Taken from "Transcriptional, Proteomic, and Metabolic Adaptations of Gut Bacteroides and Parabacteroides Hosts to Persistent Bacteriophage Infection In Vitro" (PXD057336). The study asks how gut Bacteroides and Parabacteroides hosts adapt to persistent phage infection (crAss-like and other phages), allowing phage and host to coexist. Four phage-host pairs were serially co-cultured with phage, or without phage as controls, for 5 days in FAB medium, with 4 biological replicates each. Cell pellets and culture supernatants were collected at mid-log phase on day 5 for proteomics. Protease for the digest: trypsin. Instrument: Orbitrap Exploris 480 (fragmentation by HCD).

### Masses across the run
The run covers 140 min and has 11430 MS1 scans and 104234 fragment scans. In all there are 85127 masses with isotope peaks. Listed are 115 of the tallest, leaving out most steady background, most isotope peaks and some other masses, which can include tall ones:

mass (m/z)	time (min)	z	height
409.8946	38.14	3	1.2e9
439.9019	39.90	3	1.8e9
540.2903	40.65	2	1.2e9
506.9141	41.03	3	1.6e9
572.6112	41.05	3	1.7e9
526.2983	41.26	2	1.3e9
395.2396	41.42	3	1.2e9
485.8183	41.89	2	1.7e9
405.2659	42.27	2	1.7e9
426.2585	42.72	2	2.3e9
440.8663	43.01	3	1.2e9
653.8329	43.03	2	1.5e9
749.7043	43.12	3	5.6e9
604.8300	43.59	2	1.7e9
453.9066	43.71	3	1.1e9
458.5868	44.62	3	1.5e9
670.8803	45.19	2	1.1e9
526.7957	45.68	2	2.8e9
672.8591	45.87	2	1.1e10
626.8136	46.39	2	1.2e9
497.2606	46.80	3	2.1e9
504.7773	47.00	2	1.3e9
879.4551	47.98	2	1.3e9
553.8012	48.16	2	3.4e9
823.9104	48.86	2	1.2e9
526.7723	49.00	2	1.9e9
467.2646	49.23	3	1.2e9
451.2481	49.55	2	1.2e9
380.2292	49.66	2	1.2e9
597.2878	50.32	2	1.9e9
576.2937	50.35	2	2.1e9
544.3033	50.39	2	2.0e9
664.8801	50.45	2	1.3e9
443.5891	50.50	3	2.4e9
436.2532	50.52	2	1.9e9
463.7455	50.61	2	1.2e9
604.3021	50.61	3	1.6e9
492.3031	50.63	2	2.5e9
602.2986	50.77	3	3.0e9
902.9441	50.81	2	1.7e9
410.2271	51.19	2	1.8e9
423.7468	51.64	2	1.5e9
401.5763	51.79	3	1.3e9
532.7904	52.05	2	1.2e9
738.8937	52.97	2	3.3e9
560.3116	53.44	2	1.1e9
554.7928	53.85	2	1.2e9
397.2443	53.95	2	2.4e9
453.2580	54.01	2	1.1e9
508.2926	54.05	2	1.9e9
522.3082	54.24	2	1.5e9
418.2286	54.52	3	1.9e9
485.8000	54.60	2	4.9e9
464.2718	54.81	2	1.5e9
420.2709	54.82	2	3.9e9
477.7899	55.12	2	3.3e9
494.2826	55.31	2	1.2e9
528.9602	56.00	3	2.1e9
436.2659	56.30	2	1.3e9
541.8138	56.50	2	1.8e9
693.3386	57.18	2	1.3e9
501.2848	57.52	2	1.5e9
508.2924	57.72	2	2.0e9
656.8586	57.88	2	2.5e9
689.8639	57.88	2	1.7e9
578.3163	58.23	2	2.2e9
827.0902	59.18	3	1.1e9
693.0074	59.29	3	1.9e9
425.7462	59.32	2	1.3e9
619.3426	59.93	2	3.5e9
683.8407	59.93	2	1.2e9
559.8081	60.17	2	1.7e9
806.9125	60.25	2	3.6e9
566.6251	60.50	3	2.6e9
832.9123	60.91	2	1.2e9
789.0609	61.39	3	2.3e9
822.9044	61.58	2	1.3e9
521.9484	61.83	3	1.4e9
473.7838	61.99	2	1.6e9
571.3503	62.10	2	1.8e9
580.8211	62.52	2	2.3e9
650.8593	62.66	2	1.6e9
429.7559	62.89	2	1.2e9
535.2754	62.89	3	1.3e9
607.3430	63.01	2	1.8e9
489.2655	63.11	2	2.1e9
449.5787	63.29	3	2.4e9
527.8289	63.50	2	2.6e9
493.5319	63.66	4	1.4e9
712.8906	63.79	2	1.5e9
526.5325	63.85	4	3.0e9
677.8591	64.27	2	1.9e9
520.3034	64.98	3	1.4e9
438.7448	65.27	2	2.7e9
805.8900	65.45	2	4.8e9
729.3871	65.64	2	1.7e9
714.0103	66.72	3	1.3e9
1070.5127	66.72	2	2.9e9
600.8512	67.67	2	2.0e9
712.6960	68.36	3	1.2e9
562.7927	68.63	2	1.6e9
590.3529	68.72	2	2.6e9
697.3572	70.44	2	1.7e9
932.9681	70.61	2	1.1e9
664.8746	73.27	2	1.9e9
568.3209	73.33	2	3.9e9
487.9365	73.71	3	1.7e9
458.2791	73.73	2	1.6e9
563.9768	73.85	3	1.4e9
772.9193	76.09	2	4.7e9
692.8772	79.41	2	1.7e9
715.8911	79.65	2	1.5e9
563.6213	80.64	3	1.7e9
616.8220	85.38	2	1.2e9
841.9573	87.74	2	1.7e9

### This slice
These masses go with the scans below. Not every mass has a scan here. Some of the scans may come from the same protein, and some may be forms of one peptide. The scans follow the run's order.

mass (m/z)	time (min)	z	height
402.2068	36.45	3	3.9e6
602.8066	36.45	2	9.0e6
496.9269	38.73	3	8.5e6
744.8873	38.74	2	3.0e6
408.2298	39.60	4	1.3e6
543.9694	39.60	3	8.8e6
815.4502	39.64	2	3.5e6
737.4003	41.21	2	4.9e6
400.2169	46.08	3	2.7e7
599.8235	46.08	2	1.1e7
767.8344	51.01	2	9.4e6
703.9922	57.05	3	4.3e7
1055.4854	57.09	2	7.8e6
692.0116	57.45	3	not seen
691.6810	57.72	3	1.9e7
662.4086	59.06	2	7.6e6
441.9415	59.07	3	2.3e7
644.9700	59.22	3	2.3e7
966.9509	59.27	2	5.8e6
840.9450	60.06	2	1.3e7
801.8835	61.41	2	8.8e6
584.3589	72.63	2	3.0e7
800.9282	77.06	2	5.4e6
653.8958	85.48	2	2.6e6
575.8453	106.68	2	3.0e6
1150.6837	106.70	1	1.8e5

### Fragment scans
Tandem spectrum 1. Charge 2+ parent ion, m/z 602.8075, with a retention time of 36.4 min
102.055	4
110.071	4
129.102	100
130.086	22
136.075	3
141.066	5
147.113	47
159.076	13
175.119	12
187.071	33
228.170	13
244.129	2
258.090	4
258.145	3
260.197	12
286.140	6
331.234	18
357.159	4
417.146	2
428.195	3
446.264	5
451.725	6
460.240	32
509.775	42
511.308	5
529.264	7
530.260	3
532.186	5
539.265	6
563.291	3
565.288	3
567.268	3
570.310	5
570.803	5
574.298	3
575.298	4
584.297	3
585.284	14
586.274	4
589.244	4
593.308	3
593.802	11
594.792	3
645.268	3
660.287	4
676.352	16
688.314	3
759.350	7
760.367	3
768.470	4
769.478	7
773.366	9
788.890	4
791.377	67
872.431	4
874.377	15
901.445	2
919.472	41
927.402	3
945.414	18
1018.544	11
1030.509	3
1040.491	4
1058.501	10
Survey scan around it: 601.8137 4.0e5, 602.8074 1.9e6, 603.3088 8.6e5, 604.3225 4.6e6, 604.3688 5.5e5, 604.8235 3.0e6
Fragment annotation:
m/z 147.11: y1
m/z 260.20: y2
m/z 331.23: y3
m/z 446.26: y4
m/z 575.30: y5
m/z 676.35: y6
m/z 791.38: y7
m/z 919.47: y8
m/z 460.24: y8^2
m/z 1018.54: y9
m/z 509.78: y9^2
m/z 574.30: y10^2
m/z 187.07: b2
m/z 286.14: b3
m/z 529.26: b5
m/z 759.35: b7
m/z 874.38: b8
m/z 945.41: b9
m/z 1058.50: b10
m/z 129.10: y1-H2O
m/z 130.09: y1-NH3
m/z 773.37: y7-H2O
m/z 451.73: y8-NH3^2
m/z 565.29: y10-H2O^2
m/z 927.40: b9-H2O
m/z 1040.49: b10-H2O
m/z 159.08: a2
m/z 258.15: a3
m/z 1030.51: a10
m/z 593.80: prec-H2O^2
m/z 228.17: int VK
m/z 244.13: int KD
m/z 102.06: immonium E
First choice: GEVKDTEDALK, very high, 99%
From: RNA-binding transcriptional accessory protein (DWX27_06815, A0A412PC47, Bacteroides intestinalis)

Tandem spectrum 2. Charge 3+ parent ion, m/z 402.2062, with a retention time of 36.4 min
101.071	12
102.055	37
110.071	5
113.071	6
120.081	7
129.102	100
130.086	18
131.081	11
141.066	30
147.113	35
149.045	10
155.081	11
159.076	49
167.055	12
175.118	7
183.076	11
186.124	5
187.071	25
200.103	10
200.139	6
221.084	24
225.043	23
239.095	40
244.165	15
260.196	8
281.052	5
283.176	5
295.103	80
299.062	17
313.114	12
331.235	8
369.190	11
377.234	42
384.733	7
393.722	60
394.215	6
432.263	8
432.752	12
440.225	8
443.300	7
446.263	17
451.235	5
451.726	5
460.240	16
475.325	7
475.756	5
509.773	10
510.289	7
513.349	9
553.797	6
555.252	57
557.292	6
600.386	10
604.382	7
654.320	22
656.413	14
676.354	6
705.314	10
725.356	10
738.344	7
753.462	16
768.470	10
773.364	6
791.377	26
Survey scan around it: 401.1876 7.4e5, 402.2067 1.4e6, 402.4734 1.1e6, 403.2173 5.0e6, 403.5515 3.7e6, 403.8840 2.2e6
The same neutral mass as scan 1, at another charge and at about the same time. Shared peaks include scan 1's y1, y2, y3, y4, y6, y7, y8^2 and y9^2.
Fragment annotation:
m/z 147.11: y1
m/z 260.20: y2
m/z 331.24: y3
m/z 446.26: y4
m/z 676.35: y6
m/z 791.38: y7
m/z 460.24: y8^2
m/z 509.77: y9^2
m/z 187.07: b2
m/z 129.10: y1-H2O
m/z 130.09: y1-NH3
m/z 557.29: y5-H2O
m/z 773.36: y7-H2O
m/z 451.24: y8-H2O^2
m/z 451.73: y8-NH3^2
m/z 159.08: a2
m/z 102.06: immonium E
First choice: GEVKDTEDALK, very high, 99%
From: RNA-binding transcriptional accessory protein (DWX27_06815, A0A412PC47, Bacteroides intestinalis)

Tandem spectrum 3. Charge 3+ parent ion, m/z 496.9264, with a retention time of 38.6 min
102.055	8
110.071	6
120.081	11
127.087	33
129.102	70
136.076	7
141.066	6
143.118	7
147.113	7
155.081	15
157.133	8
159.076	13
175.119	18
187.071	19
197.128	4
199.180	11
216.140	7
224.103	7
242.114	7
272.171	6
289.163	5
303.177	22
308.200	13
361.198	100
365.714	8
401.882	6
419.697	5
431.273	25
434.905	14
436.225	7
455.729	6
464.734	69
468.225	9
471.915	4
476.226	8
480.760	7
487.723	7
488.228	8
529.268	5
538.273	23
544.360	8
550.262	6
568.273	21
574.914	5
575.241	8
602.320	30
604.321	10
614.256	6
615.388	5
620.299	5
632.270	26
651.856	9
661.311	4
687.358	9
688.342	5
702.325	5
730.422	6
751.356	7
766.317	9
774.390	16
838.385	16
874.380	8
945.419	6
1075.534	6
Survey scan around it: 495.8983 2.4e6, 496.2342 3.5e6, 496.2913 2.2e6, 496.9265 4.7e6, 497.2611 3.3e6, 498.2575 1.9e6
Against scan 1, the neutral mass is about 284.16 Da heavier. Shared peaks include that scan's b2, b5, b8 and b9. Shifted by that mass: that scan's y1 to 431.27 (y4 here), y2 to 544.36 (y5 here), y3 to 615.39 (y6 here), y4 to 730.42 (y7 here), y7 to 1075.53 (y10 here).
Fragment annotation:
m/z 175.12: y1
m/z 303.18: y3
m/z 431.27: y4
m/z 216.14: y4^2
m/z 544.36: y5
m/z 615.39: y6
m/z 308.20: y6^2
m/z 730.42: y7
m/z 365.71: y7^2
m/z 480.76: y9^2
m/z 1075.53: y10
m/z 538.27: y10^2
m/z 602.32: y11^2
m/z 401.88: y11^3
m/z 651.86: y12^2
m/z 434.91: y12^3
m/z 187.07: b2
m/z 529.27: b5
m/z 874.38: b8
m/z 945.42: b9
m/z 159.08: a2
m/z 102.06: immonium E
First choice: GEVKDTEDALKGAR, very high, 99%
From: RNA-binding transcriptional accessory protein (DWX27_06815, A0A412PC47, Bacteroides intestinalis)

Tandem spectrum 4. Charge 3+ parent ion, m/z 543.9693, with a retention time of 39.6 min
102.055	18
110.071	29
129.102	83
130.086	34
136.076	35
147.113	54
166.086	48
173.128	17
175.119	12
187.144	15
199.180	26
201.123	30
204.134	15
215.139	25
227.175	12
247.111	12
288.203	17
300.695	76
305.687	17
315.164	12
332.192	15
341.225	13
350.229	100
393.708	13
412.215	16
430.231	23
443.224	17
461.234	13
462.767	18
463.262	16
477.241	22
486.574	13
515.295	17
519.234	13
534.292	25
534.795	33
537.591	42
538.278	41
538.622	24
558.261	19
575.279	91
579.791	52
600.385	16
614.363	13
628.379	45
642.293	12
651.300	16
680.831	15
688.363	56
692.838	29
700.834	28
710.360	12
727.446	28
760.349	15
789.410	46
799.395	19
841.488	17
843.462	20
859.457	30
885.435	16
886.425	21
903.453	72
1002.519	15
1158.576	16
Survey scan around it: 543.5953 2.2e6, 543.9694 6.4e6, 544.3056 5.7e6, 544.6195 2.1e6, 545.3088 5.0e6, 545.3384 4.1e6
Fragment annotation:
m/z 147.11: y1
m/z 204.13: y2
m/z 332.19: y3
m/z 461.23: y4
m/z 575.28: y5
m/z 688.36: y6
m/z 789.41: y7
m/z 903.45: y8
m/z 1002.52: y9
m/z 515.30: b4
m/z 628.38: b5
m/z 727.45: b6
m/z 841.49: b7
m/z 129.10: y1-H2O
m/z 130.09: y1-NH3
m/z 315.16: y3-NH3
m/z 443.22: y4-H2O
m/z 885.44: y8-H2O
m/z 886.43: y8-NH3
m/z 305.69: b5-H2O^2
m/z 462.77: b8-H2O^2
m/z 463.26: b8-NH3^2
m/z 600.39: a5
m/z 102.06: immonium E
First choice: RKETIVNTINEQGK, very high, 99%
From: RNA-binding transcriptional accessory protein (DWX27_06815, A0A412PC47, Bacteroides intestinalis)

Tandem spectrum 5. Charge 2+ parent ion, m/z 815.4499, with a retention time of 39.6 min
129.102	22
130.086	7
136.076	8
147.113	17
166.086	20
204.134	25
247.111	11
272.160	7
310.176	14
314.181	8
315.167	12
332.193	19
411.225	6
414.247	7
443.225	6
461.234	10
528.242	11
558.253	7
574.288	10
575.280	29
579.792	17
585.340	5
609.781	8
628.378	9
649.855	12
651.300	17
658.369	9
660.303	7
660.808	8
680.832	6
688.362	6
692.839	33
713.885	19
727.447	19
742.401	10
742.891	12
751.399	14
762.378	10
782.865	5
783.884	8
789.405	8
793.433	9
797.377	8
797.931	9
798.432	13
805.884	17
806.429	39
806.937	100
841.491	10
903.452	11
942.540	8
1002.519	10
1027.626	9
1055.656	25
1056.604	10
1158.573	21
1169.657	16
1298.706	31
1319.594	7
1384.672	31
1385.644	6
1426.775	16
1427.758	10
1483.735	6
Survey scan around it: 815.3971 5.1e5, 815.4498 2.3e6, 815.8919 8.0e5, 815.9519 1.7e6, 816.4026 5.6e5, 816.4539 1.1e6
The same neutral mass as scan 4, in a different charge state and at about the same time. Shared peaks include scan 4's y2, y3, y4, y5, y6, y7, y8 and y9.
Fragment annotation:
m/z 147.11: y1
m/z 204.13: y2
m/z 332.19: y3
m/z 461.23: y4
m/z 575.28: y5
m/z 688.36: y6
m/z 789.41: y7
m/z 903.45: y8
m/z 1002.52: y9
m/z 414.25: b3
m/z 628.38: b5
m/z 727.45: b6
m/z 841.49: b7
m/z 942.54: b8
m/z 1169.66: b10
m/z 585.34: b10^2
m/z 1298.71: b11
m/z 649.86: b11^2
m/z 1426.78: b12
m/z 713.89: b12^2
m/z 742.40: b13^2
m/z 129.10: y1-H2O
m/z 130.09: y1-NH3
m/z 314.18: y3-H2O
m/z 315.17: y3-NH3
m/z 443.23: y4-H2O
m/z 558.25: y5-NH3
m/z 806.94: prec-NH3^2
First choice: RKETIVNTINEQGK, very high, 99%
From: RNA-binding transcriptional accessory protein (DWX27_06815, A0A412PC47, Bacteroides intestinalis)

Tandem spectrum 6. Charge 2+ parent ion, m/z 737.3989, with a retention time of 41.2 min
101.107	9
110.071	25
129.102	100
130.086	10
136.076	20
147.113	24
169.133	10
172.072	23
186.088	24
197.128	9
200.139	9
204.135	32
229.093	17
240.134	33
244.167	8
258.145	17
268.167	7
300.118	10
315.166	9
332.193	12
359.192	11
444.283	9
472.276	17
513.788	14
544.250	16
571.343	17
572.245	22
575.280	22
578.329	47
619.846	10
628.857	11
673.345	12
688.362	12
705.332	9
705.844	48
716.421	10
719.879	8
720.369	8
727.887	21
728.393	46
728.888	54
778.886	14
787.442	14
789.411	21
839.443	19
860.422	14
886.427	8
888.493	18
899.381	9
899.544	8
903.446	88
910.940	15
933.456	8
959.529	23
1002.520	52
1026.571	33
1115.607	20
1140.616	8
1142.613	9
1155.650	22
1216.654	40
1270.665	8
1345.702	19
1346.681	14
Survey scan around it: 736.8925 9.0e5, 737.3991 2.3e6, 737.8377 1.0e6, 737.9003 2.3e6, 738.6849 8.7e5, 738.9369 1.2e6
Compared with scan 5, this peptide measures about 156.10 Da lighter. Shared peaks include scan 5's y1, y2, y3, y5, y6, y7, y8 and y9. Shifted by that mass: that scan's b3 to 258.15 (b2 here), b5 to 472.28 (b4 here), b6 to 571.34 (b5 here), b11 to 1142.61 (b10 here), b12 to 1270.67 (b11 here).
Fragment annotation:
m/z 147.11: y1
m/z 204.14: y2
m/z 332.19: y3
m/z 575.28: y5
m/z 688.36: y6
m/z 789.41: y7
m/z 903.45: y8
m/z 1002.52: y9
m/z 1115.61: y10
m/z 1216.65: y11
m/z 1345.70: y12
m/z 673.35: y12^2
m/z 258.15: b2
m/z 359.19: b3
m/z 472.28: b4
m/z 571.34: b5
m/z 1142.61: b10
m/z 1270.67: b11
m/z 129.10: y1-H2O
m/z 130.09: y1-NH3
m/z 315.17: y3-NH3
m/z 886.43: y8-NH3
m/z 240.13: b2-H2O
m/z 101.11: a1
m/z 444.28: a4
m/z 728.39: prec-H2O^2
m/z 728.89: prec-NH3^2
m/z 186.09: int QG
First choice: KETIVNTINEQGK, very high, 99%
From: RNA-binding transcriptional accessory protein (DWX27_06815, A0A412PC47, Bacteroides intestinalis)

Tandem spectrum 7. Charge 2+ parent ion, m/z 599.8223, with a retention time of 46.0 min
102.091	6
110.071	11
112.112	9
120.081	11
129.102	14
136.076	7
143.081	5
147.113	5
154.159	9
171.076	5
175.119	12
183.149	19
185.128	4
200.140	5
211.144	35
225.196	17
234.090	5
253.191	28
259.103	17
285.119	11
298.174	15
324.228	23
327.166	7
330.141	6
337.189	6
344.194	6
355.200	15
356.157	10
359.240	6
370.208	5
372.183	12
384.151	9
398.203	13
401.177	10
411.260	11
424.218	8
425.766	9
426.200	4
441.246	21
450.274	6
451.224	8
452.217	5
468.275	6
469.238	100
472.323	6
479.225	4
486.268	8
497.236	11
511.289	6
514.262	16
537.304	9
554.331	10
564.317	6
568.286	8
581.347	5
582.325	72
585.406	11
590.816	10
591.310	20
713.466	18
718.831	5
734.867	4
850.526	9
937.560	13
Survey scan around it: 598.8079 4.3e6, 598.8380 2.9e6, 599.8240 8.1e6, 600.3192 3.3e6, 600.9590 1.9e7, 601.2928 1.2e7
Fragment annotation:
m/z 175.12: y1
m/z 359.24: y3
m/z 472.32: y4
m/z 585.41: y5
m/z 713.47: y6
m/z 850.53: y7
m/z 425.77: y7^2
m/z 937.56: y8
m/z 511.29: y9-NH3^2
m/z 234.09: a2
m/z 590.82: prec-H2O^2
m/z 591.31: prec-NH3^2
m/z 110.07: immonium H
First choice: C(+57.02)TSHQLLAIR, very high, 99%
From: RNA-binding transcriptional accessory protein (DWX27_06815, A0A412PC47, Bacteroides intestinalis)

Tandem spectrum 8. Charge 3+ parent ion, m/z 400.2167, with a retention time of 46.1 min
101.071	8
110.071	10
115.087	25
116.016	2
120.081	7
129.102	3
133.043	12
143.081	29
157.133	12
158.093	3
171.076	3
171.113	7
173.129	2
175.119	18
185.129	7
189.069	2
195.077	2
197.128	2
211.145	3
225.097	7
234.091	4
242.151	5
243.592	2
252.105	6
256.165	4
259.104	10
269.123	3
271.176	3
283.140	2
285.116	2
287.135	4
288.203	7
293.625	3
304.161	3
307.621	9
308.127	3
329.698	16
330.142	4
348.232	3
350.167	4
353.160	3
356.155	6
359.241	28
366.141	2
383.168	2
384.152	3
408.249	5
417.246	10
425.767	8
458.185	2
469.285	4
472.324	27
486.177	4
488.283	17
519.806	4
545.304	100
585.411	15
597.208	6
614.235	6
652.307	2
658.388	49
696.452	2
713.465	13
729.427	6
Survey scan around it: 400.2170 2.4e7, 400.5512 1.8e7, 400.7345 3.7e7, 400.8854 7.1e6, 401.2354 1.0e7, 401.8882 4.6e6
Same neutral mass as scan 7, at another charge and at about the same time. Shared peaks include scan 7's y1, y3, y4, y5, y6 and y7^2.
Fragment annotation:
m/z 175.12: y1
m/z 288.20: y2
m/z 359.24: y3
m/z 472.32: y4
m/z 585.41: y5
m/z 713.47: y6
m/z 425.77: y7^2
m/z 469.29: y8^2
m/z 519.81: y9^2
m/z 486.18: b4
m/z 243.59: b4^2
m/z 614.24: b5
m/z 307.62: b5^2
m/z 158.09: y1-NH3
m/z 271.18: y2-NH3
m/z 597.21: b5-NH3
m/z 133.04: a1
m/z 234.09: a2
m/z 458.19: a4
m/z 353.16: int SHQ
m/z 101.07: immonium Q
m/z 110.07: immonium H
First choice: C(+57.02)TSHQLLAIR, very high, 99%
From: RNA-binding transcriptional accessory protein (DWX27_06815, A0A412PC47, Bacteroides intestinalis)
Probable co-eluting peptide: AALGALER/2 at m/z 400.73, with b2 143.08, b3 256.17, y2 304.16, y3 417.25, y4 488.28, y5 545.30, y6 658.39, y7 729.43

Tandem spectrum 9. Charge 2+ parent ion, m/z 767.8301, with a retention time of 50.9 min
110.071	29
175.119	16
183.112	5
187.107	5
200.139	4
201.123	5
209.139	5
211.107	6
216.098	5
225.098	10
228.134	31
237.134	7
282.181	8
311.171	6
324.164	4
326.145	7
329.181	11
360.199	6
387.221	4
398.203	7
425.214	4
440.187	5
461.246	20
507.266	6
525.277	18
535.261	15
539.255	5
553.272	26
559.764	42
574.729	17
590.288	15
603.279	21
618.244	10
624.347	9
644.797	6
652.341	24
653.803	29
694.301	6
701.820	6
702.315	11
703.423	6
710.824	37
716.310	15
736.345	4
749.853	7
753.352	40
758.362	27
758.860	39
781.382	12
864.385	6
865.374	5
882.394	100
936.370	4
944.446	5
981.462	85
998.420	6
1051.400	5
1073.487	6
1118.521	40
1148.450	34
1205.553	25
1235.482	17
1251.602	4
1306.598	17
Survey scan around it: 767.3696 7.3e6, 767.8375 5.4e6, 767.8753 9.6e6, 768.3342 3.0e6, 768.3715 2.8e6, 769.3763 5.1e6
Fragment annotation:
m/z 175.12: y1
m/z 936.37: y7
m/z 1051.40: y8
m/z 1148.45: y9
m/z 574.73: y9^2
m/z 1235.48: y10
m/z 618.24: y10^2
m/z 187.11: b2
m/z 387.22: b4
m/z 282.18: b3-H2O
First choice: VSISPDDEEC(+57.02)VER, moderate, 80%
From: RNA-binding transcriptional accessory protein (DWX27_06815, A0A412PC47, Bacteroides intestinalis), if the peptide is right

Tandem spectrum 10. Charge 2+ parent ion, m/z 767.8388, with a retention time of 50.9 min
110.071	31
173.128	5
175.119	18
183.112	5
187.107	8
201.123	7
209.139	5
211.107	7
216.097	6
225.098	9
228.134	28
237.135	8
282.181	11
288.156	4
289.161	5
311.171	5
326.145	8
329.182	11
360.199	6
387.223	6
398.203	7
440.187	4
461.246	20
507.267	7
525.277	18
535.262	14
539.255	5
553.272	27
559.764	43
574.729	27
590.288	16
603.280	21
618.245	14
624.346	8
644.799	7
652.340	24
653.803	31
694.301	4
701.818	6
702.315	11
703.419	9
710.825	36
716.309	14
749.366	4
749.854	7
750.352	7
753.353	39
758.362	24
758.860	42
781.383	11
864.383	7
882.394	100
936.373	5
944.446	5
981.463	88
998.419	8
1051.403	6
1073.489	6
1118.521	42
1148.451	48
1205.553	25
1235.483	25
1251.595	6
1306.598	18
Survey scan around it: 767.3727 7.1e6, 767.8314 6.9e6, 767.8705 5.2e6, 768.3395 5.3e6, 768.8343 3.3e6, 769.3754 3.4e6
Fragment annotation:
m/z 175.12: y1
m/z 936.37: y7
m/z 1051.40: y8
m/z 1148.45: y9
m/z 574.73: y9^2
m/z 1235.48: y10
m/z 618.25: y10^2
m/z 187.11: b2
m/z 387.22: b4
m/z 282.18: b3-H2O
First choice: VSISPDDEEC(+57.02)VER, very high, 99%
From: RNA-binding transcriptional accessory protein (DWX27_06815, A0A412PC47, Bacteroides intestinalis)

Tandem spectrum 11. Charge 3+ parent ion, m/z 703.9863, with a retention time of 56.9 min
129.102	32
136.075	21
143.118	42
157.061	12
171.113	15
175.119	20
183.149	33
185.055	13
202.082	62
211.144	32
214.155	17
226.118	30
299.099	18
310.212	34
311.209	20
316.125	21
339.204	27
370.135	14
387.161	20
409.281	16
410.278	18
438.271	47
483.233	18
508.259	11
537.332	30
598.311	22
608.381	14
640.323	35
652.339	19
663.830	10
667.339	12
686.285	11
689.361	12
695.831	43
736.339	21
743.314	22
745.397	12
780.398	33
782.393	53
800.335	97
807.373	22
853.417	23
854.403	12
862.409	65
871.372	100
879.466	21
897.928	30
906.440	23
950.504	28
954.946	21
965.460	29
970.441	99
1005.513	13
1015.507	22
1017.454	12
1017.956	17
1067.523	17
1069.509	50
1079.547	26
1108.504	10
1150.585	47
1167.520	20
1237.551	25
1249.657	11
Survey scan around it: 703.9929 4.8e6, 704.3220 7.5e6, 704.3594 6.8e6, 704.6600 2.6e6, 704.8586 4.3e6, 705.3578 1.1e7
Fragment annotation:
m/z 175.12: y1
m/z 652.34: y5
m/z 780.40: y6
m/z 879.47: y7
m/z 950.50: y8
m/z 1079.55: y9
m/z 1150.59: y10
m/z 1249.66: y11
m/z 689.36: y12^2
m/z 782.39: y14^2
m/z 862.41: y15^2
m/z 897.93: y16^2
m/z 954.95: y17^2
m/z 202.08: b2
m/z 316.13: b3
m/z 387.16: b4
m/z 185.06: b2-NH3
m/z 299.10: b3-NH3
m/z 370.14: b4-NH3
m/z 136.08: immonium Y
First choice: SNNAC(+57.02)GEQVAEAVQDAYKR, high, 90%
From: RNA-binding transcriptional accessory protein (DWX27_06815, A0A412PC47, Bacteroides intestinalis)
Probable co-eluting peptide: GAPIVVAGGYGM(+15.99)GSR/2 at m/z 704.36, with b3 226.12, b4 339.20, b5 438.27, b7 608.38, y7 743.31, y8 800.34, y9 871.37, y10 970.44, y11 1069.51

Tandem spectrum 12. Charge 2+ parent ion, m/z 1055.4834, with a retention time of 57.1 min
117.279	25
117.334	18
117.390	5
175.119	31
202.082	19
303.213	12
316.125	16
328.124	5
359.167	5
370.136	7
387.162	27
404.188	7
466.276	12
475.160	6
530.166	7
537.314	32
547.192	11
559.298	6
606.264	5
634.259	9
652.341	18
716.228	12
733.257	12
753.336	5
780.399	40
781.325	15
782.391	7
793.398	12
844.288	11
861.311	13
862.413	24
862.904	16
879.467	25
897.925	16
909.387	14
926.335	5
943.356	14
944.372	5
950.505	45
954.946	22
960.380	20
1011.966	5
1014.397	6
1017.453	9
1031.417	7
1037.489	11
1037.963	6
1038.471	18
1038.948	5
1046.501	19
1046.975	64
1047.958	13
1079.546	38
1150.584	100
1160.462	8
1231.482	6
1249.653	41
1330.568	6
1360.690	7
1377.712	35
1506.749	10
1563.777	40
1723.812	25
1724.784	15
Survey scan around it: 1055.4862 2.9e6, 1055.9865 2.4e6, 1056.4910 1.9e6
The same neutral mass as scan 11, in a different charge state and at about the same time. Shared peaks include scan 11's y8, y9, y10, y11, y14^2, y15^2, y16^2 and y17^2.
Fragment annotation:
m/z 175.12: y1
m/z 303.21: y2
m/z 466.28: y3
m/z 537.31: y4
m/z 652.34: y5
m/z 780.40: y6
m/z 879.47: y7
m/z 950.51: y8
m/z 1079.55: y9
m/z 1150.58: y10
m/z 1249.65: y11
m/z 1377.71: y12
m/z 1506.75: y13
m/z 1563.78: y14
m/z 782.39: y14^2
m/z 1723.81: y15
m/z 862.41: y15^2
m/z 897.93: y16^2
m/z 954.95: y17^2
m/z 1011.97: y18^2
m/z 202.08: b2
m/z 316.13: b3
m/z 387.16: b4
m/z 547.19: b5
m/z 733.26: b7
m/z 861.31: b8
m/z 960.38: b9
m/z 1031.42: b10
m/z 1160.46: b11
m/z 1330.57: b13
m/z 1360.69: y12-NH3
m/z 370.14: b4-NH3
m/z 530.17: b5-NH3
m/z 716.23: b7-NH3
m/z 844.29: b8-NH3
m/z 943.36: b9-NH3
m/z 1014.40: b10-NH3
m/z 359.17: a4
m/z 1046.98: prec-NH3^2
m/z 475.16: int C(+57.02)GEQ
First choice: SNNAC(+57.02)GEQVAEAVQDAYKR, very high, 99%
From: RNA-binding transcriptional accessory protein (DWX27_06815, A0A412PC47, Bacteroides intestinalis)

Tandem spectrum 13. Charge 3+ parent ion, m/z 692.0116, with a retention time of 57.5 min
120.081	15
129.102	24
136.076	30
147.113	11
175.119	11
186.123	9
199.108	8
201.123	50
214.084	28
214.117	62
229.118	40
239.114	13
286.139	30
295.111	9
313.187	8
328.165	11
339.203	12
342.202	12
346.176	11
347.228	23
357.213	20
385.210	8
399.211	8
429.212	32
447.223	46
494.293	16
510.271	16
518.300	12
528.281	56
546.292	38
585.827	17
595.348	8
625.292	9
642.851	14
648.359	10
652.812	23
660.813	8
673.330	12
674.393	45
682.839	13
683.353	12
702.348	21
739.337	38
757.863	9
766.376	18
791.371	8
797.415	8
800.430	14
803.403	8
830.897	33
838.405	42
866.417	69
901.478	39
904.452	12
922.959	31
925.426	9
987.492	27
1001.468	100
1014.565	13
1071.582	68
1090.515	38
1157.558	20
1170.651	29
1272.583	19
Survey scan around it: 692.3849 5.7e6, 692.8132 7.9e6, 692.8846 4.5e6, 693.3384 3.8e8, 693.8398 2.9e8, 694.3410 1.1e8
Fragment annotation:
m/z 175.12: y1
m/z 652.81: y11^2
m/z 702.35: y12^2
m/z 766.38: y13^2
m/z 830.90: y14^2
m/z 866.42: y15^2
m/z 922.96: y16^2
m/z 229.12: b2
m/z 342.20: b3
m/z 757.86: y13-NH3^2
m/z 201.12: a2
First choice: DIIAEQVSEDEQARNTVR at M+1, high, 90%
From: RNA-binding transcriptional accessory protein (DWX27_06815, A0A412PC47, Bacteroides intestinalis)

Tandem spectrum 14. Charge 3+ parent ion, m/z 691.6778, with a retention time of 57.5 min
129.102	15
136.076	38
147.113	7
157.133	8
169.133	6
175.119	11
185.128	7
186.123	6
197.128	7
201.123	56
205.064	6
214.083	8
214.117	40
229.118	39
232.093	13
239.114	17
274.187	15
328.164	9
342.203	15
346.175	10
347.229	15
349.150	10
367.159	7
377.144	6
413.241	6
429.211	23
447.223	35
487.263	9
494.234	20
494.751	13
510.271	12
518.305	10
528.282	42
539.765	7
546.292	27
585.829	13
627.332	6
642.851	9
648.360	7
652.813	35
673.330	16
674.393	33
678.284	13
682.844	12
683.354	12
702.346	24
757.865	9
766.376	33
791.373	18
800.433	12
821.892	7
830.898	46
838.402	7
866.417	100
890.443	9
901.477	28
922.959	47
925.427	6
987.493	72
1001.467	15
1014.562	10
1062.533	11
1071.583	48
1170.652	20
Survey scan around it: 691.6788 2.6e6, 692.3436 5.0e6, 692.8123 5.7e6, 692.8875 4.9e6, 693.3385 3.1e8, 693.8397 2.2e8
Fragment annotation:
m/z 175.12: y1
m/z 274.19: y2
m/z 487.26: y8^2
m/z 652.81: y11^2
m/z 702.35: y12^2
m/z 766.38: y13^2
m/z 830.90: y14^2
m/z 866.42: y15^2
m/z 922.96: y16^2
m/z 229.12: b2
m/z 342.20: b3
m/z 413.24: b4
m/z 757.87: y13-NH3^2
m/z 821.89: y14-H2O^2
m/z 201.12: a2
First choice: DIIAEQVSEDEQARNTVR, very high, 99%
From: RNA-binding transcriptional accessory protein (DWX27_06815, A0A412PC47, Bacteroides intestinalis)
Probable co-eluting peptide: VNVGLTYTFGGKK/2 at m/z 692.39, with y1 147.11, b2 214.12, y7 800.43, y8 901.48, y9 1014.56, y10 1071.58, y11 1170.65

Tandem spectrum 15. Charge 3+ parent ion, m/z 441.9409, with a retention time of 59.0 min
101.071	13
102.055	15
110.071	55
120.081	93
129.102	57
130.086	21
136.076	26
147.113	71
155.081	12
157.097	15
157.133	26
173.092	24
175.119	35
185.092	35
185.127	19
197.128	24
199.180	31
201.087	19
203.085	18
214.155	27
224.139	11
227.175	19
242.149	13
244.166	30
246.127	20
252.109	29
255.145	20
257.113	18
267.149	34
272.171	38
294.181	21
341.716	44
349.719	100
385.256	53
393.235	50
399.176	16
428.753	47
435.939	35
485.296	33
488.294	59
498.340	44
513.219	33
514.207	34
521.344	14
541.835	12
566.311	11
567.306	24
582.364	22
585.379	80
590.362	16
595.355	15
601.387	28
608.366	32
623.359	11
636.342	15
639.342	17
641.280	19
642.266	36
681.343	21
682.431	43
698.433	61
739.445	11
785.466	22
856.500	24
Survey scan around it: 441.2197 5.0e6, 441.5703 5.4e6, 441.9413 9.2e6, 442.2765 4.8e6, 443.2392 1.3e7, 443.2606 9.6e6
Fragment annotation:
m/z 175.12: y1
m/z 488.29: y4
m/z 698.43: y6
m/z 349.72: y6^2
m/z 785.47: y7
m/z 393.24: y7^2
m/z 856.50: y8
m/z 428.75: y8^2
m/z 485.30: y9^2
m/z 541.84: y10^2
m/z 242.15: b2
m/z 224.14: b2-H2O
m/z 521.34: b5-H2O
m/z 101.07: a1
m/z 214.16: a2
m/z 435.94: prec-H2O^3
First choice: QLLLASPLGQKR, very high, 99%
From: RNA-binding transcriptional accessory protein (DWX27_06815, A0A412PC47, Bacteroides intestinalis)

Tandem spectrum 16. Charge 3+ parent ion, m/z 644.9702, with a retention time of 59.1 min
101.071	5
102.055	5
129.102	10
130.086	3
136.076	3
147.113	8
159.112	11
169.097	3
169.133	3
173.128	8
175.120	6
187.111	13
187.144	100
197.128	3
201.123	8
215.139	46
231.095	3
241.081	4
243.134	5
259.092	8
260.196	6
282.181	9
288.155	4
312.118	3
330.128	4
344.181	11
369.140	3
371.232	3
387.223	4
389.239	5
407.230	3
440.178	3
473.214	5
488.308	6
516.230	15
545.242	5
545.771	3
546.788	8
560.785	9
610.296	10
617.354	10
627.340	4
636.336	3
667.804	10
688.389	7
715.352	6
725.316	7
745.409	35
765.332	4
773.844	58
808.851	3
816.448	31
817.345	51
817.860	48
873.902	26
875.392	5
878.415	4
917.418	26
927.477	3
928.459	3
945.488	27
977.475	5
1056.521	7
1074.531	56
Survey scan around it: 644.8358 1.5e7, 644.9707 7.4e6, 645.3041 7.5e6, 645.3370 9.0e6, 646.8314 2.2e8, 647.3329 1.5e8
Against scan 10, the neutral mass is about 398.23 Da heavier. Shared peaks include scan 10's b2, b4 and y1. Moved by the same mass, divided by the ion's charge: scan 10's y9^2 to 773.84 (y12^2 here).
Fragment annotation:
m/z 175.12: y1
m/z 545.77: y8^2
m/z 610.30: y9^2
m/z 667.80: y10^2
m/z 725.32: y11^2
m/z 773.84: y12^2
m/z 545.24: y13^3
m/z 873.90: y14^2
m/z 917.42: y15^2
m/z 187.11: b2
m/z 387.22: b4
m/z 765.33: y12-NH3^2
m/z 808.85: y13-NH3^2
m/z 169.10: b2-H2O
m/z 282.18: b3-H2O
m/z 159.11: a2
m/z 288.16: int SIS
m/z 102.06: immonium E
First choice: VSISPDDEEC(+57.02)VERLER, very high, 99%
From: RNA-binding transcriptional accessory protein (DWX27_06815, A0A412PC47, Bacteroides intestinalis)
Probable co-eluting peptide: TLEEAGAEVELK/2 at m/z 644.83, with y1 147.11, b2 215.14, y2 260.20, b3 344.18, y3 389.24, y4 488.31, y5 617.35, y6 688.39, y7 745.41, y8 816.45, y9 945.49, y10 1074.53

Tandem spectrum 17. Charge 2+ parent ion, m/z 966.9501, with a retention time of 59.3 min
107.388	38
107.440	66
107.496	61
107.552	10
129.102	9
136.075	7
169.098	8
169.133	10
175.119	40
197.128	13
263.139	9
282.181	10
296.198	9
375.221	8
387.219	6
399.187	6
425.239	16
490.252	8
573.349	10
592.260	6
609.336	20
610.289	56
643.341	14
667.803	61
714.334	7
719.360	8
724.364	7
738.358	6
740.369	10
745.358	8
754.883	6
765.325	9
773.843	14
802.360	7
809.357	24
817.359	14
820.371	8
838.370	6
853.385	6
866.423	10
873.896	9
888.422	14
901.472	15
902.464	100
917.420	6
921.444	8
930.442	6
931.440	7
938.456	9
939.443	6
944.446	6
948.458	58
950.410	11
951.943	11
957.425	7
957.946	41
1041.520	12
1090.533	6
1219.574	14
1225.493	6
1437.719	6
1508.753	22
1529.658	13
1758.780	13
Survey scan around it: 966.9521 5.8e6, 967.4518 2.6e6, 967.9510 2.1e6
Same neutral mass as scan 16, in a different charge state and at about the same time. Shared peaks include scan 16's b4, y1, y9^2, y10^2, y12^2, y14^2 and y15^2.
Fragment annotation:
m/z 175.12: y1
m/z 573.35: y4
m/z 1090.53: y8
m/z 1219.57: y9
m/z 610.29: y9^2
m/z 667.80: y10^2
m/z 773.84: y12^2
m/z 817.36: y13^2
m/z 873.90: y14^2
m/z 917.42: y15^2
m/z 387.22: b4
m/z 714.33: b7
m/z 1758.78: b15
m/z 1529.66: y12-NH3
m/z 765.33: y12-NH3^2
m/z 169.10: b2-H2O
m/z 282.18: b3-H2O
m/z 957.95: prec-H2O^2
First choice: VSISPDDEEC(+57.02)VERLER, very high, 99%
From: RNA-binding transcriptional accessory protein (DWX27_06815, A0A412PC47, Bacteroides intestinalis)

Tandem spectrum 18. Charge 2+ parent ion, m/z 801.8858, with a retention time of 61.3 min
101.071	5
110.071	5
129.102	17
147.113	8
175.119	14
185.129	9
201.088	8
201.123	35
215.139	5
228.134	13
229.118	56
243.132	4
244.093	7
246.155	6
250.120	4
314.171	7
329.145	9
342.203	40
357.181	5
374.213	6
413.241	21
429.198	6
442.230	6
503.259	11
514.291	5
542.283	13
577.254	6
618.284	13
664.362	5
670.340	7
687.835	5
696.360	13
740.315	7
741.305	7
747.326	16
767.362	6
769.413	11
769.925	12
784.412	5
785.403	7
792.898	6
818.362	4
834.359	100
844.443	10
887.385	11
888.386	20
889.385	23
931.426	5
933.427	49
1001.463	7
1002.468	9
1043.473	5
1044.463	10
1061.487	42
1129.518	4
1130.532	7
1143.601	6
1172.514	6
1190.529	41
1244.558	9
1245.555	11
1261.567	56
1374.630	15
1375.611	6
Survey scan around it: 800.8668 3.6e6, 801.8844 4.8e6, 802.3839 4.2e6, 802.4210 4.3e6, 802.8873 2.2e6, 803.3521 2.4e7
Against scan 14, the neutral mass is about 470.25 Da lighter. The peaks in common include scan 14's b2, b3, b4 and y1. Moved by the same mass, divided by the ion's charge: that scan's y16^2 to 687.84 (y12^2 here).
Fragment annotation:
m/z 175.12: y1
m/z 246.16: y2
m/z 374.21: y3
m/z 503.26: y4
m/z 618.28: y5
m/z 747.33: y6
m/z 834.36: y7
m/z 933.43: y8
m/z 1061.49: y9
m/z 1190.53: y10
m/z 1261.57: y11
m/z 687.84: y12^2
m/z 229.12: b2
m/z 342.20: b3
m/z 413.24: b4
m/z 542.28: b5
m/z 670.34: b6
m/z 769.41: b7
m/z 1043.47: y9-H2O
m/z 1044.46: y9-NH3
m/z 1172.51: y10-H2O
m/z 201.12: a2
m/z 514.29: a5
m/z 185.13: int IA
m/z 201.09: int AE
m/z 228.13: int QV
m/z 314.17: int IAE
m/z 329.15: int AEQ
m/z 442.23: int IAEQ
m/z 101.07: immonium Q
First choice: DIIAEQVSEDEQAR, very high, 99%
From: RNA-binding transcriptional accessory protein (DWX27_06815, A0A412PC47, Bacteroides intestinalis)

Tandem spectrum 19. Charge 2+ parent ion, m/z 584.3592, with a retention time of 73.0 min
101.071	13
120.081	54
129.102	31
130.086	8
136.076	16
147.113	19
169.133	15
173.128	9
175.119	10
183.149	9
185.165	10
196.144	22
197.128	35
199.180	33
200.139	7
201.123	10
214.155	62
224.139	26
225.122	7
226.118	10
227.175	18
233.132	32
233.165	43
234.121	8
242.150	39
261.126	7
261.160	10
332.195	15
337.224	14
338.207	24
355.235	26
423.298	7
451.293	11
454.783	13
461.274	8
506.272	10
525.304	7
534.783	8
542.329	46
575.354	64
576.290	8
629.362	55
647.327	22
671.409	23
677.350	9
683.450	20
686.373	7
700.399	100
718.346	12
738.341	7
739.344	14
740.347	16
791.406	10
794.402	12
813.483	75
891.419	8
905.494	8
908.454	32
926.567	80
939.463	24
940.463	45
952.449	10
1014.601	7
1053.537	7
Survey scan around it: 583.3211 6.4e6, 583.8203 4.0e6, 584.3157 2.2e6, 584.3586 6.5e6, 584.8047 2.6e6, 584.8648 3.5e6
Relative to scan 15, this peptide measures about 156.10 Da lighter. Shared peaks include that scan's b2. Shifted by that mass: scan 15's y4 to 332.20 (y3 here), y6 to 542.33 (y5 here), y7 to 629.36 (y6 here), y8 to 700.40 (y7 here).
Fragment annotation:
m/z 147.11: y1
m/z 332.20: y3
m/z 542.33: y5
m/z 629.36: y6
m/z 700.40: y7
m/z 813.48: y8
m/z 926.57: y9
m/z 242.15: b2
m/z 355.24: b3
m/z 129.10: y1-H2O
m/z 130.09: y1-NH3
m/z 525.30: y5-NH3
m/z 454.78: y9-H2O^2
m/z 224.14: b2-H2O
m/z 225.12: b2-NH3
m/z 337.22: b3-H2O
m/z 338.21: b3-NH3
m/z 451.29: b4-NH3
m/z 101.07: a1
m/z 214.16: a2
m/z 575.35: prec-H2O^2
m/z 199.18: int LL-CO
m/z 227.18: int LL
First choice: QLLLASPLGQK, very high, 99%
From: RNA-binding transcriptional accessory protein (DWX27_06815, A0A412PC47, Bacteroides intestinalis)

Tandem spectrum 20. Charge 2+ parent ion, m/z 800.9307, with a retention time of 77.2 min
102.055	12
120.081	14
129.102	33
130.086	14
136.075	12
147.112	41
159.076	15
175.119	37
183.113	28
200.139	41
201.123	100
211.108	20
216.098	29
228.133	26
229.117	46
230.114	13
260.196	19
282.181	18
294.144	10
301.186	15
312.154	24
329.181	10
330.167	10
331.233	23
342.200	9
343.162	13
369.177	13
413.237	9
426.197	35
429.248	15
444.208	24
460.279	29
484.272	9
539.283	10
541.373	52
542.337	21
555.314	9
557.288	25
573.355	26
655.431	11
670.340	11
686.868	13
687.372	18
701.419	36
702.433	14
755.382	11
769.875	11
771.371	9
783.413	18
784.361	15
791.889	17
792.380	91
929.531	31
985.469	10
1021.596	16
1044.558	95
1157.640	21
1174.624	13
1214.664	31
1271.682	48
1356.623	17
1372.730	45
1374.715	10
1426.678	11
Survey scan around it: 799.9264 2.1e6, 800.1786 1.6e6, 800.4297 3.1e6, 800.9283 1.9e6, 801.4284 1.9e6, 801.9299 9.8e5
Fragment annotation:
m/z 147.11: y1
m/z 260.20: y2
m/z 331.23: y3
m/z 460.28: y4
m/z 573.36: y5
m/z 701.42: y6
m/z 929.53: y8
m/z 1044.56: y9
m/z 1157.64: y10
m/z 1214.66: y11
m/z 1271.68: y12
m/z 1372.73: y13
m/z 686.87: y13^2
m/z 229.12: b2
m/z 330.17: b3
m/z 444.21: b5
m/z 557.29: b6
m/z 129.10: y1-H2O
m/z 130.09: y1-NH3
m/z 211.11: b2-H2O
m/z 312.15: b3-H2O
m/z 369.18: b4-H2O
m/z 426.20: b5-H2O
m/z 539.28: b6-H2O
m/z 102.06: a1
m/z 201.12: a2
m/z 159.08: int TG
m/z 200.14: int VQ-CO
m/z 216.10: int TGG
m/z 228.13: int VQ
m/z 329.18: int TGGL
m/z 343.16: int GGLD
m/z 687.37: y13^2 isotope
First choice: EVTGGLDEVQIEAIK, high, 90%
From: RNA-binding transcriptional accessory protein (DWX27_06815, A0A412PC47, Bacteroides intestinalis)

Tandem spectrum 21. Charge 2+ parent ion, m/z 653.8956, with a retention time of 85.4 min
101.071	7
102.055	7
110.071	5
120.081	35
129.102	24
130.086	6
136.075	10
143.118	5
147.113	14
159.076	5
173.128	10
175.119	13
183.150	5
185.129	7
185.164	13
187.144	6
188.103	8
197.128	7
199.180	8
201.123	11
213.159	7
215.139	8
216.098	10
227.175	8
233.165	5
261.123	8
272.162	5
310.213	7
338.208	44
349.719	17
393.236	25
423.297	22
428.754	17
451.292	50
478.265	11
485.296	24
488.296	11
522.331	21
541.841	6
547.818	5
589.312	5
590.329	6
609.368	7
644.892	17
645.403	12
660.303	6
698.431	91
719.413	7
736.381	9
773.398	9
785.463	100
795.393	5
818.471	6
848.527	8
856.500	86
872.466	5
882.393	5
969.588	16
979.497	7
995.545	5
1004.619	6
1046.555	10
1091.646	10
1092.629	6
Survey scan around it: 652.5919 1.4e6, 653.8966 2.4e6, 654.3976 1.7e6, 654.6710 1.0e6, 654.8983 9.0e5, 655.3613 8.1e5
Against scan 15, this peptide measures about 17.02 Da lighter. Shared peaks include scan 15's y6, y6^2, y7, y7^2, y8, y8^2, y9^2 and y10^2.
Fragment annotation:
m/z 175.12: y1
m/z 488.30: y4
m/z 698.43: y6
m/z 349.72: y6^2
m/z 785.46: y7
m/z 393.24: y7^2
m/z 856.50: y8
m/z 428.75: y8^2
m/z 969.59: y9
m/z 485.30: y9^2
m/z 541.84: y10^2
m/z 338.21: b3
m/z 451.29: b4
m/z 522.33: b5
m/z 197.13: a2
m/z 310.21: a3
m/z 423.30: a4
m/z 644.89: prec-H2O^2
m/z 159.08: int AS
m/z 185.13: int LA
m/z 199.18: int LL-CO
m/z 227.18: int LL
m/z 272.16: int LAS
m/z 101.07: immonium Q
First choice: (-17.03)-QLLLASPLGQKR, very high, 99%
From: RNA-binding transcriptional accessory protein (DWX27_06815, A0A412PC47, Bacteroides intestinalis)

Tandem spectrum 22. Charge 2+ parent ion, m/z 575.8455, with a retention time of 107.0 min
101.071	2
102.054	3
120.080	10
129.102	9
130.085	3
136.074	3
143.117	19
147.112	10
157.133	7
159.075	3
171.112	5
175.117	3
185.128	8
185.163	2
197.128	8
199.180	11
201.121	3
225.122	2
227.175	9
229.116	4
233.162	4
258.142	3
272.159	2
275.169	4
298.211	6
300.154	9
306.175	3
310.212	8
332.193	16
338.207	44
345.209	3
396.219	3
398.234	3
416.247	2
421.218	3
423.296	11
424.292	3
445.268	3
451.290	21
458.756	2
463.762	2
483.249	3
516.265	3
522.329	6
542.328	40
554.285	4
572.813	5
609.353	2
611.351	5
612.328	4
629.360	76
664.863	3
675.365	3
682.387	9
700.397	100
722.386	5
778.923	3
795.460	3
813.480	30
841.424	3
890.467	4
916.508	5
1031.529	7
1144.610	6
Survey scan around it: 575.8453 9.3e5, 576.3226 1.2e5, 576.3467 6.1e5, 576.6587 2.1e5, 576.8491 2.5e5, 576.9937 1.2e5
Against scan 19, the neutral mass is about 17.03 Da lighter. Shared peaks include that scan's y1, y3, y5, y6, y7 and y8. Moved by the same mass: that scan's b2 to 225.12, b3 to 338.21.
Fragment annotation:
m/z 147.11: y1
m/z 275.17: y2
m/z 332.19: y3
m/z 542.33: y5
m/z 629.36: y6
m/z 700.40: y7
m/z 813.48: y8
m/z 225.12: b2
m/z 338.21: b3
m/z 451.29: b4
m/z 522.33: b5
m/z 609.35: b6
m/z 129.10: y1-H2O
m/z 130.09: y1-NH3
m/z 258.14: y2-NH3
m/z 611.35: y6-H2O
m/z 612.33: y6-NH3
m/z 306.18: y6-H2O^2
m/z 682.39: y7-H2O
m/z 398.23: y8-H2O^2
m/z 197.13: a2
m/z 310.21: a3
m/z 423.30: a4
m/z 157.13: int LA-CO
m/z 159.08: int AS
m/z 185.13: int LA
m/z 199.18: int LL-CO
m/z 227.18: int LL
m/z 272.16: int LAS
m/z 298.21: int LLA
m/z 101.07: immonium Q
First choice: (-17.03)-QLLLASPLGQK, very high, 99%
From: RNA-binding transcriptional accessory protein (DWX27_06815, A0A412PC47, Bacteroides intestinalis)
Probable co-eluting peptide: GIIDAILDGSIDKAPTK/3 at m/z 576.32, with b2 171.11, y4 416.25, y9 916.51, y10 1031.53, y11 1144.61

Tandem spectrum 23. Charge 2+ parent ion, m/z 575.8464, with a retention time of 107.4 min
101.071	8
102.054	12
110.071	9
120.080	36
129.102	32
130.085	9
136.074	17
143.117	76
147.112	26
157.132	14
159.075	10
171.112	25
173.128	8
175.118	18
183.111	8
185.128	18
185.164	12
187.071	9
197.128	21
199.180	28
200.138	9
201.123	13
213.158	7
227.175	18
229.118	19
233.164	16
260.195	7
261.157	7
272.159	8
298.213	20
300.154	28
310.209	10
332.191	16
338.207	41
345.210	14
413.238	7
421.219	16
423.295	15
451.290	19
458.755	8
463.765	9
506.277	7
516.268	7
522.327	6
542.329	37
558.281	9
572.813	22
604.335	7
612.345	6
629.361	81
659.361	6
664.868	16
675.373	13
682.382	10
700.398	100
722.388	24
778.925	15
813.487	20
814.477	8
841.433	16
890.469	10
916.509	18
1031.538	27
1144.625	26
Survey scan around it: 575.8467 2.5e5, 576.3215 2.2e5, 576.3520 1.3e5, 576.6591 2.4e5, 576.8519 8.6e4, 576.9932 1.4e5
The same precursor as scan 22 and at about the same time. Recurring here: that scan's b4, b5, y1, y3, y5, y6, y7 and y8.
Fragment annotation:
m/z 147.11: y1
m/z 332.19: y3
m/z 542.33: y5
m/z 629.36: y6
m/z 700.40: y7
m/z 813.49: y8
m/z 338.21: b3
m/z 451.29: b4
m/z 522.33: b5
m/z 129.10: y1-H2O
m/z 130.09: y1-NH3
m/z 682.38: y7-H2O
m/z 197.13: a2
m/z 310.21: a3
m/z 423.30: a4
m/z 272.16: int LAS
m/z 298.21: int LLA
m/z 101.07: immonium Q
First choice: (-17.03)-QLLLASPLGQK, very high, 99%
From: RNA-binding transcriptional accessory protein (DWX27_06815, A0A412PC47, Bacteroides intestinalis)
Probable co-eluting peptide: GIIDAILDGSIDKAPTK/3 at m/z 576.32, with b2 171.11, y3 345.21, y9 916.51, y10 1031.54, y11 1144.63

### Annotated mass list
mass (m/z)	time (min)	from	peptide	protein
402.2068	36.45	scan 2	GEVKDTEDALK	RNA-binding transcriptional accessory protein (A0A412PC47)
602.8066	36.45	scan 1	GEVKDTEDALK	RNA-binding transcriptional accessory protein (A0A412PC47)
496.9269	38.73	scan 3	GEVKDTEDALKGAR	RNA-binding transcriptional accessory protein (A0A412PC47)
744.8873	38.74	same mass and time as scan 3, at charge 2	GEVKDTEDALKGAR	RNA-binding transcriptional accessory protein (A0A412PC47)
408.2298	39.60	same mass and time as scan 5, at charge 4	RKETIVNTINEQGK	RNA-binding transcriptional accessory protein (A0A412PC47)
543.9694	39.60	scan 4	RKETIVNTINEQGK	RNA-binding transcriptional accessory protein (A0A412PC47)
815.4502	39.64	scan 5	RKETIVNTINEQGK	RNA-binding transcriptional accessory protein (A0A412PC47)
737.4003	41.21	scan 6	KETIVNTINEQGK	RNA-binding transcriptional accessory protein (A0A412PC47)
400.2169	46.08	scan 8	C(+57.02)TSHQLLAIR	RNA-binding transcriptional accessory protein (A0A412PC47)
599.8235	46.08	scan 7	C(+57.02)TSHQLLAIR	RNA-binding transcriptional accessory protein (A0A412PC47)
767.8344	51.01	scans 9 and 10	VSISPDDEEC(+57.02)VER	RNA-binding transcriptional accessory protein (A0A412PC47)
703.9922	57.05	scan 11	SNNAC(+57.02)GEQVAEAVQDAYKR	RNA-binding transcriptional accessory protein (A0A412PC47)
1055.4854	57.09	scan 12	SNNAC(+57.02)GEQVAEAVQDAYKR	RNA-binding transcriptional accessory protein (A0A412PC47)
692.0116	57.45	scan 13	DIIAEQVSEDEQARNTVR at M+1	RNA-binding transcriptional accessory protein (A0A412PC47)
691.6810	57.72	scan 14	DIIAEQVSEDEQARNTVR	RNA-binding transcriptional accessory protein (A0A412PC47)
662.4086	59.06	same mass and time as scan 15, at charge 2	QLLLASPLGQKR	RNA-binding transcriptional accessory protein (A0A412PC47)
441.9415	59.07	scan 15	QLLLASPLGQKR	RNA-binding transcriptional accessory protein (A0A412PC47)
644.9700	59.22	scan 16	VSISPDDEEC(+57.02)VERLER	RNA-binding transcriptional accessory protein (A0A412PC47)
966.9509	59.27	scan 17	VSISPDDEEC(+57.02)VERLER	RNA-binding transcriptional accessory protein (A0A412PC47)
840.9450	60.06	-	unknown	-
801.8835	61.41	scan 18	DIIAEQVSEDEQAR	RNA-binding transcriptional accessory protein (A0A412PC47)
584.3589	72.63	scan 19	QLLLASPLGQK	RNA-binding transcriptional accessory protein (A0A412PC47)
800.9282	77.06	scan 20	EVTGGLDEVQIEAIK	RNA-binding transcriptional accessory protein (A0A412PC47)
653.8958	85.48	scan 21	(-17.03)-QLLLASPLGQKR	RNA-binding transcriptional accessory protein (A0A412PC47)
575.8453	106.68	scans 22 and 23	(-17.03)-QLLLASPLGQK	RNA-binding transcriptional accessory protein (A0A412PC47)
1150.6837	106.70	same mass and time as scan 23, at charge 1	(-17.03)-QLLLASPLGQK	RNA-binding transcriptional accessory protein (A0A412PC47)

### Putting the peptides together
- Scans 1, 2, 3, 4, 5, 6, 7, 8, 10, 11, 12, 13, 14, 15, 16, 17, 18, 19, 20, 21, 22 and 23: 13 peptides of RNA-binding transcriptional accessory protein (DWX27_06815, A0A412PC47, Bacteroides intestinalis). These scans cover residues 42-56, 68-81, 147-178, 215-224, 234-249, 254-272 and 304-315 of its 708 residues. Scan 9 may belong here too.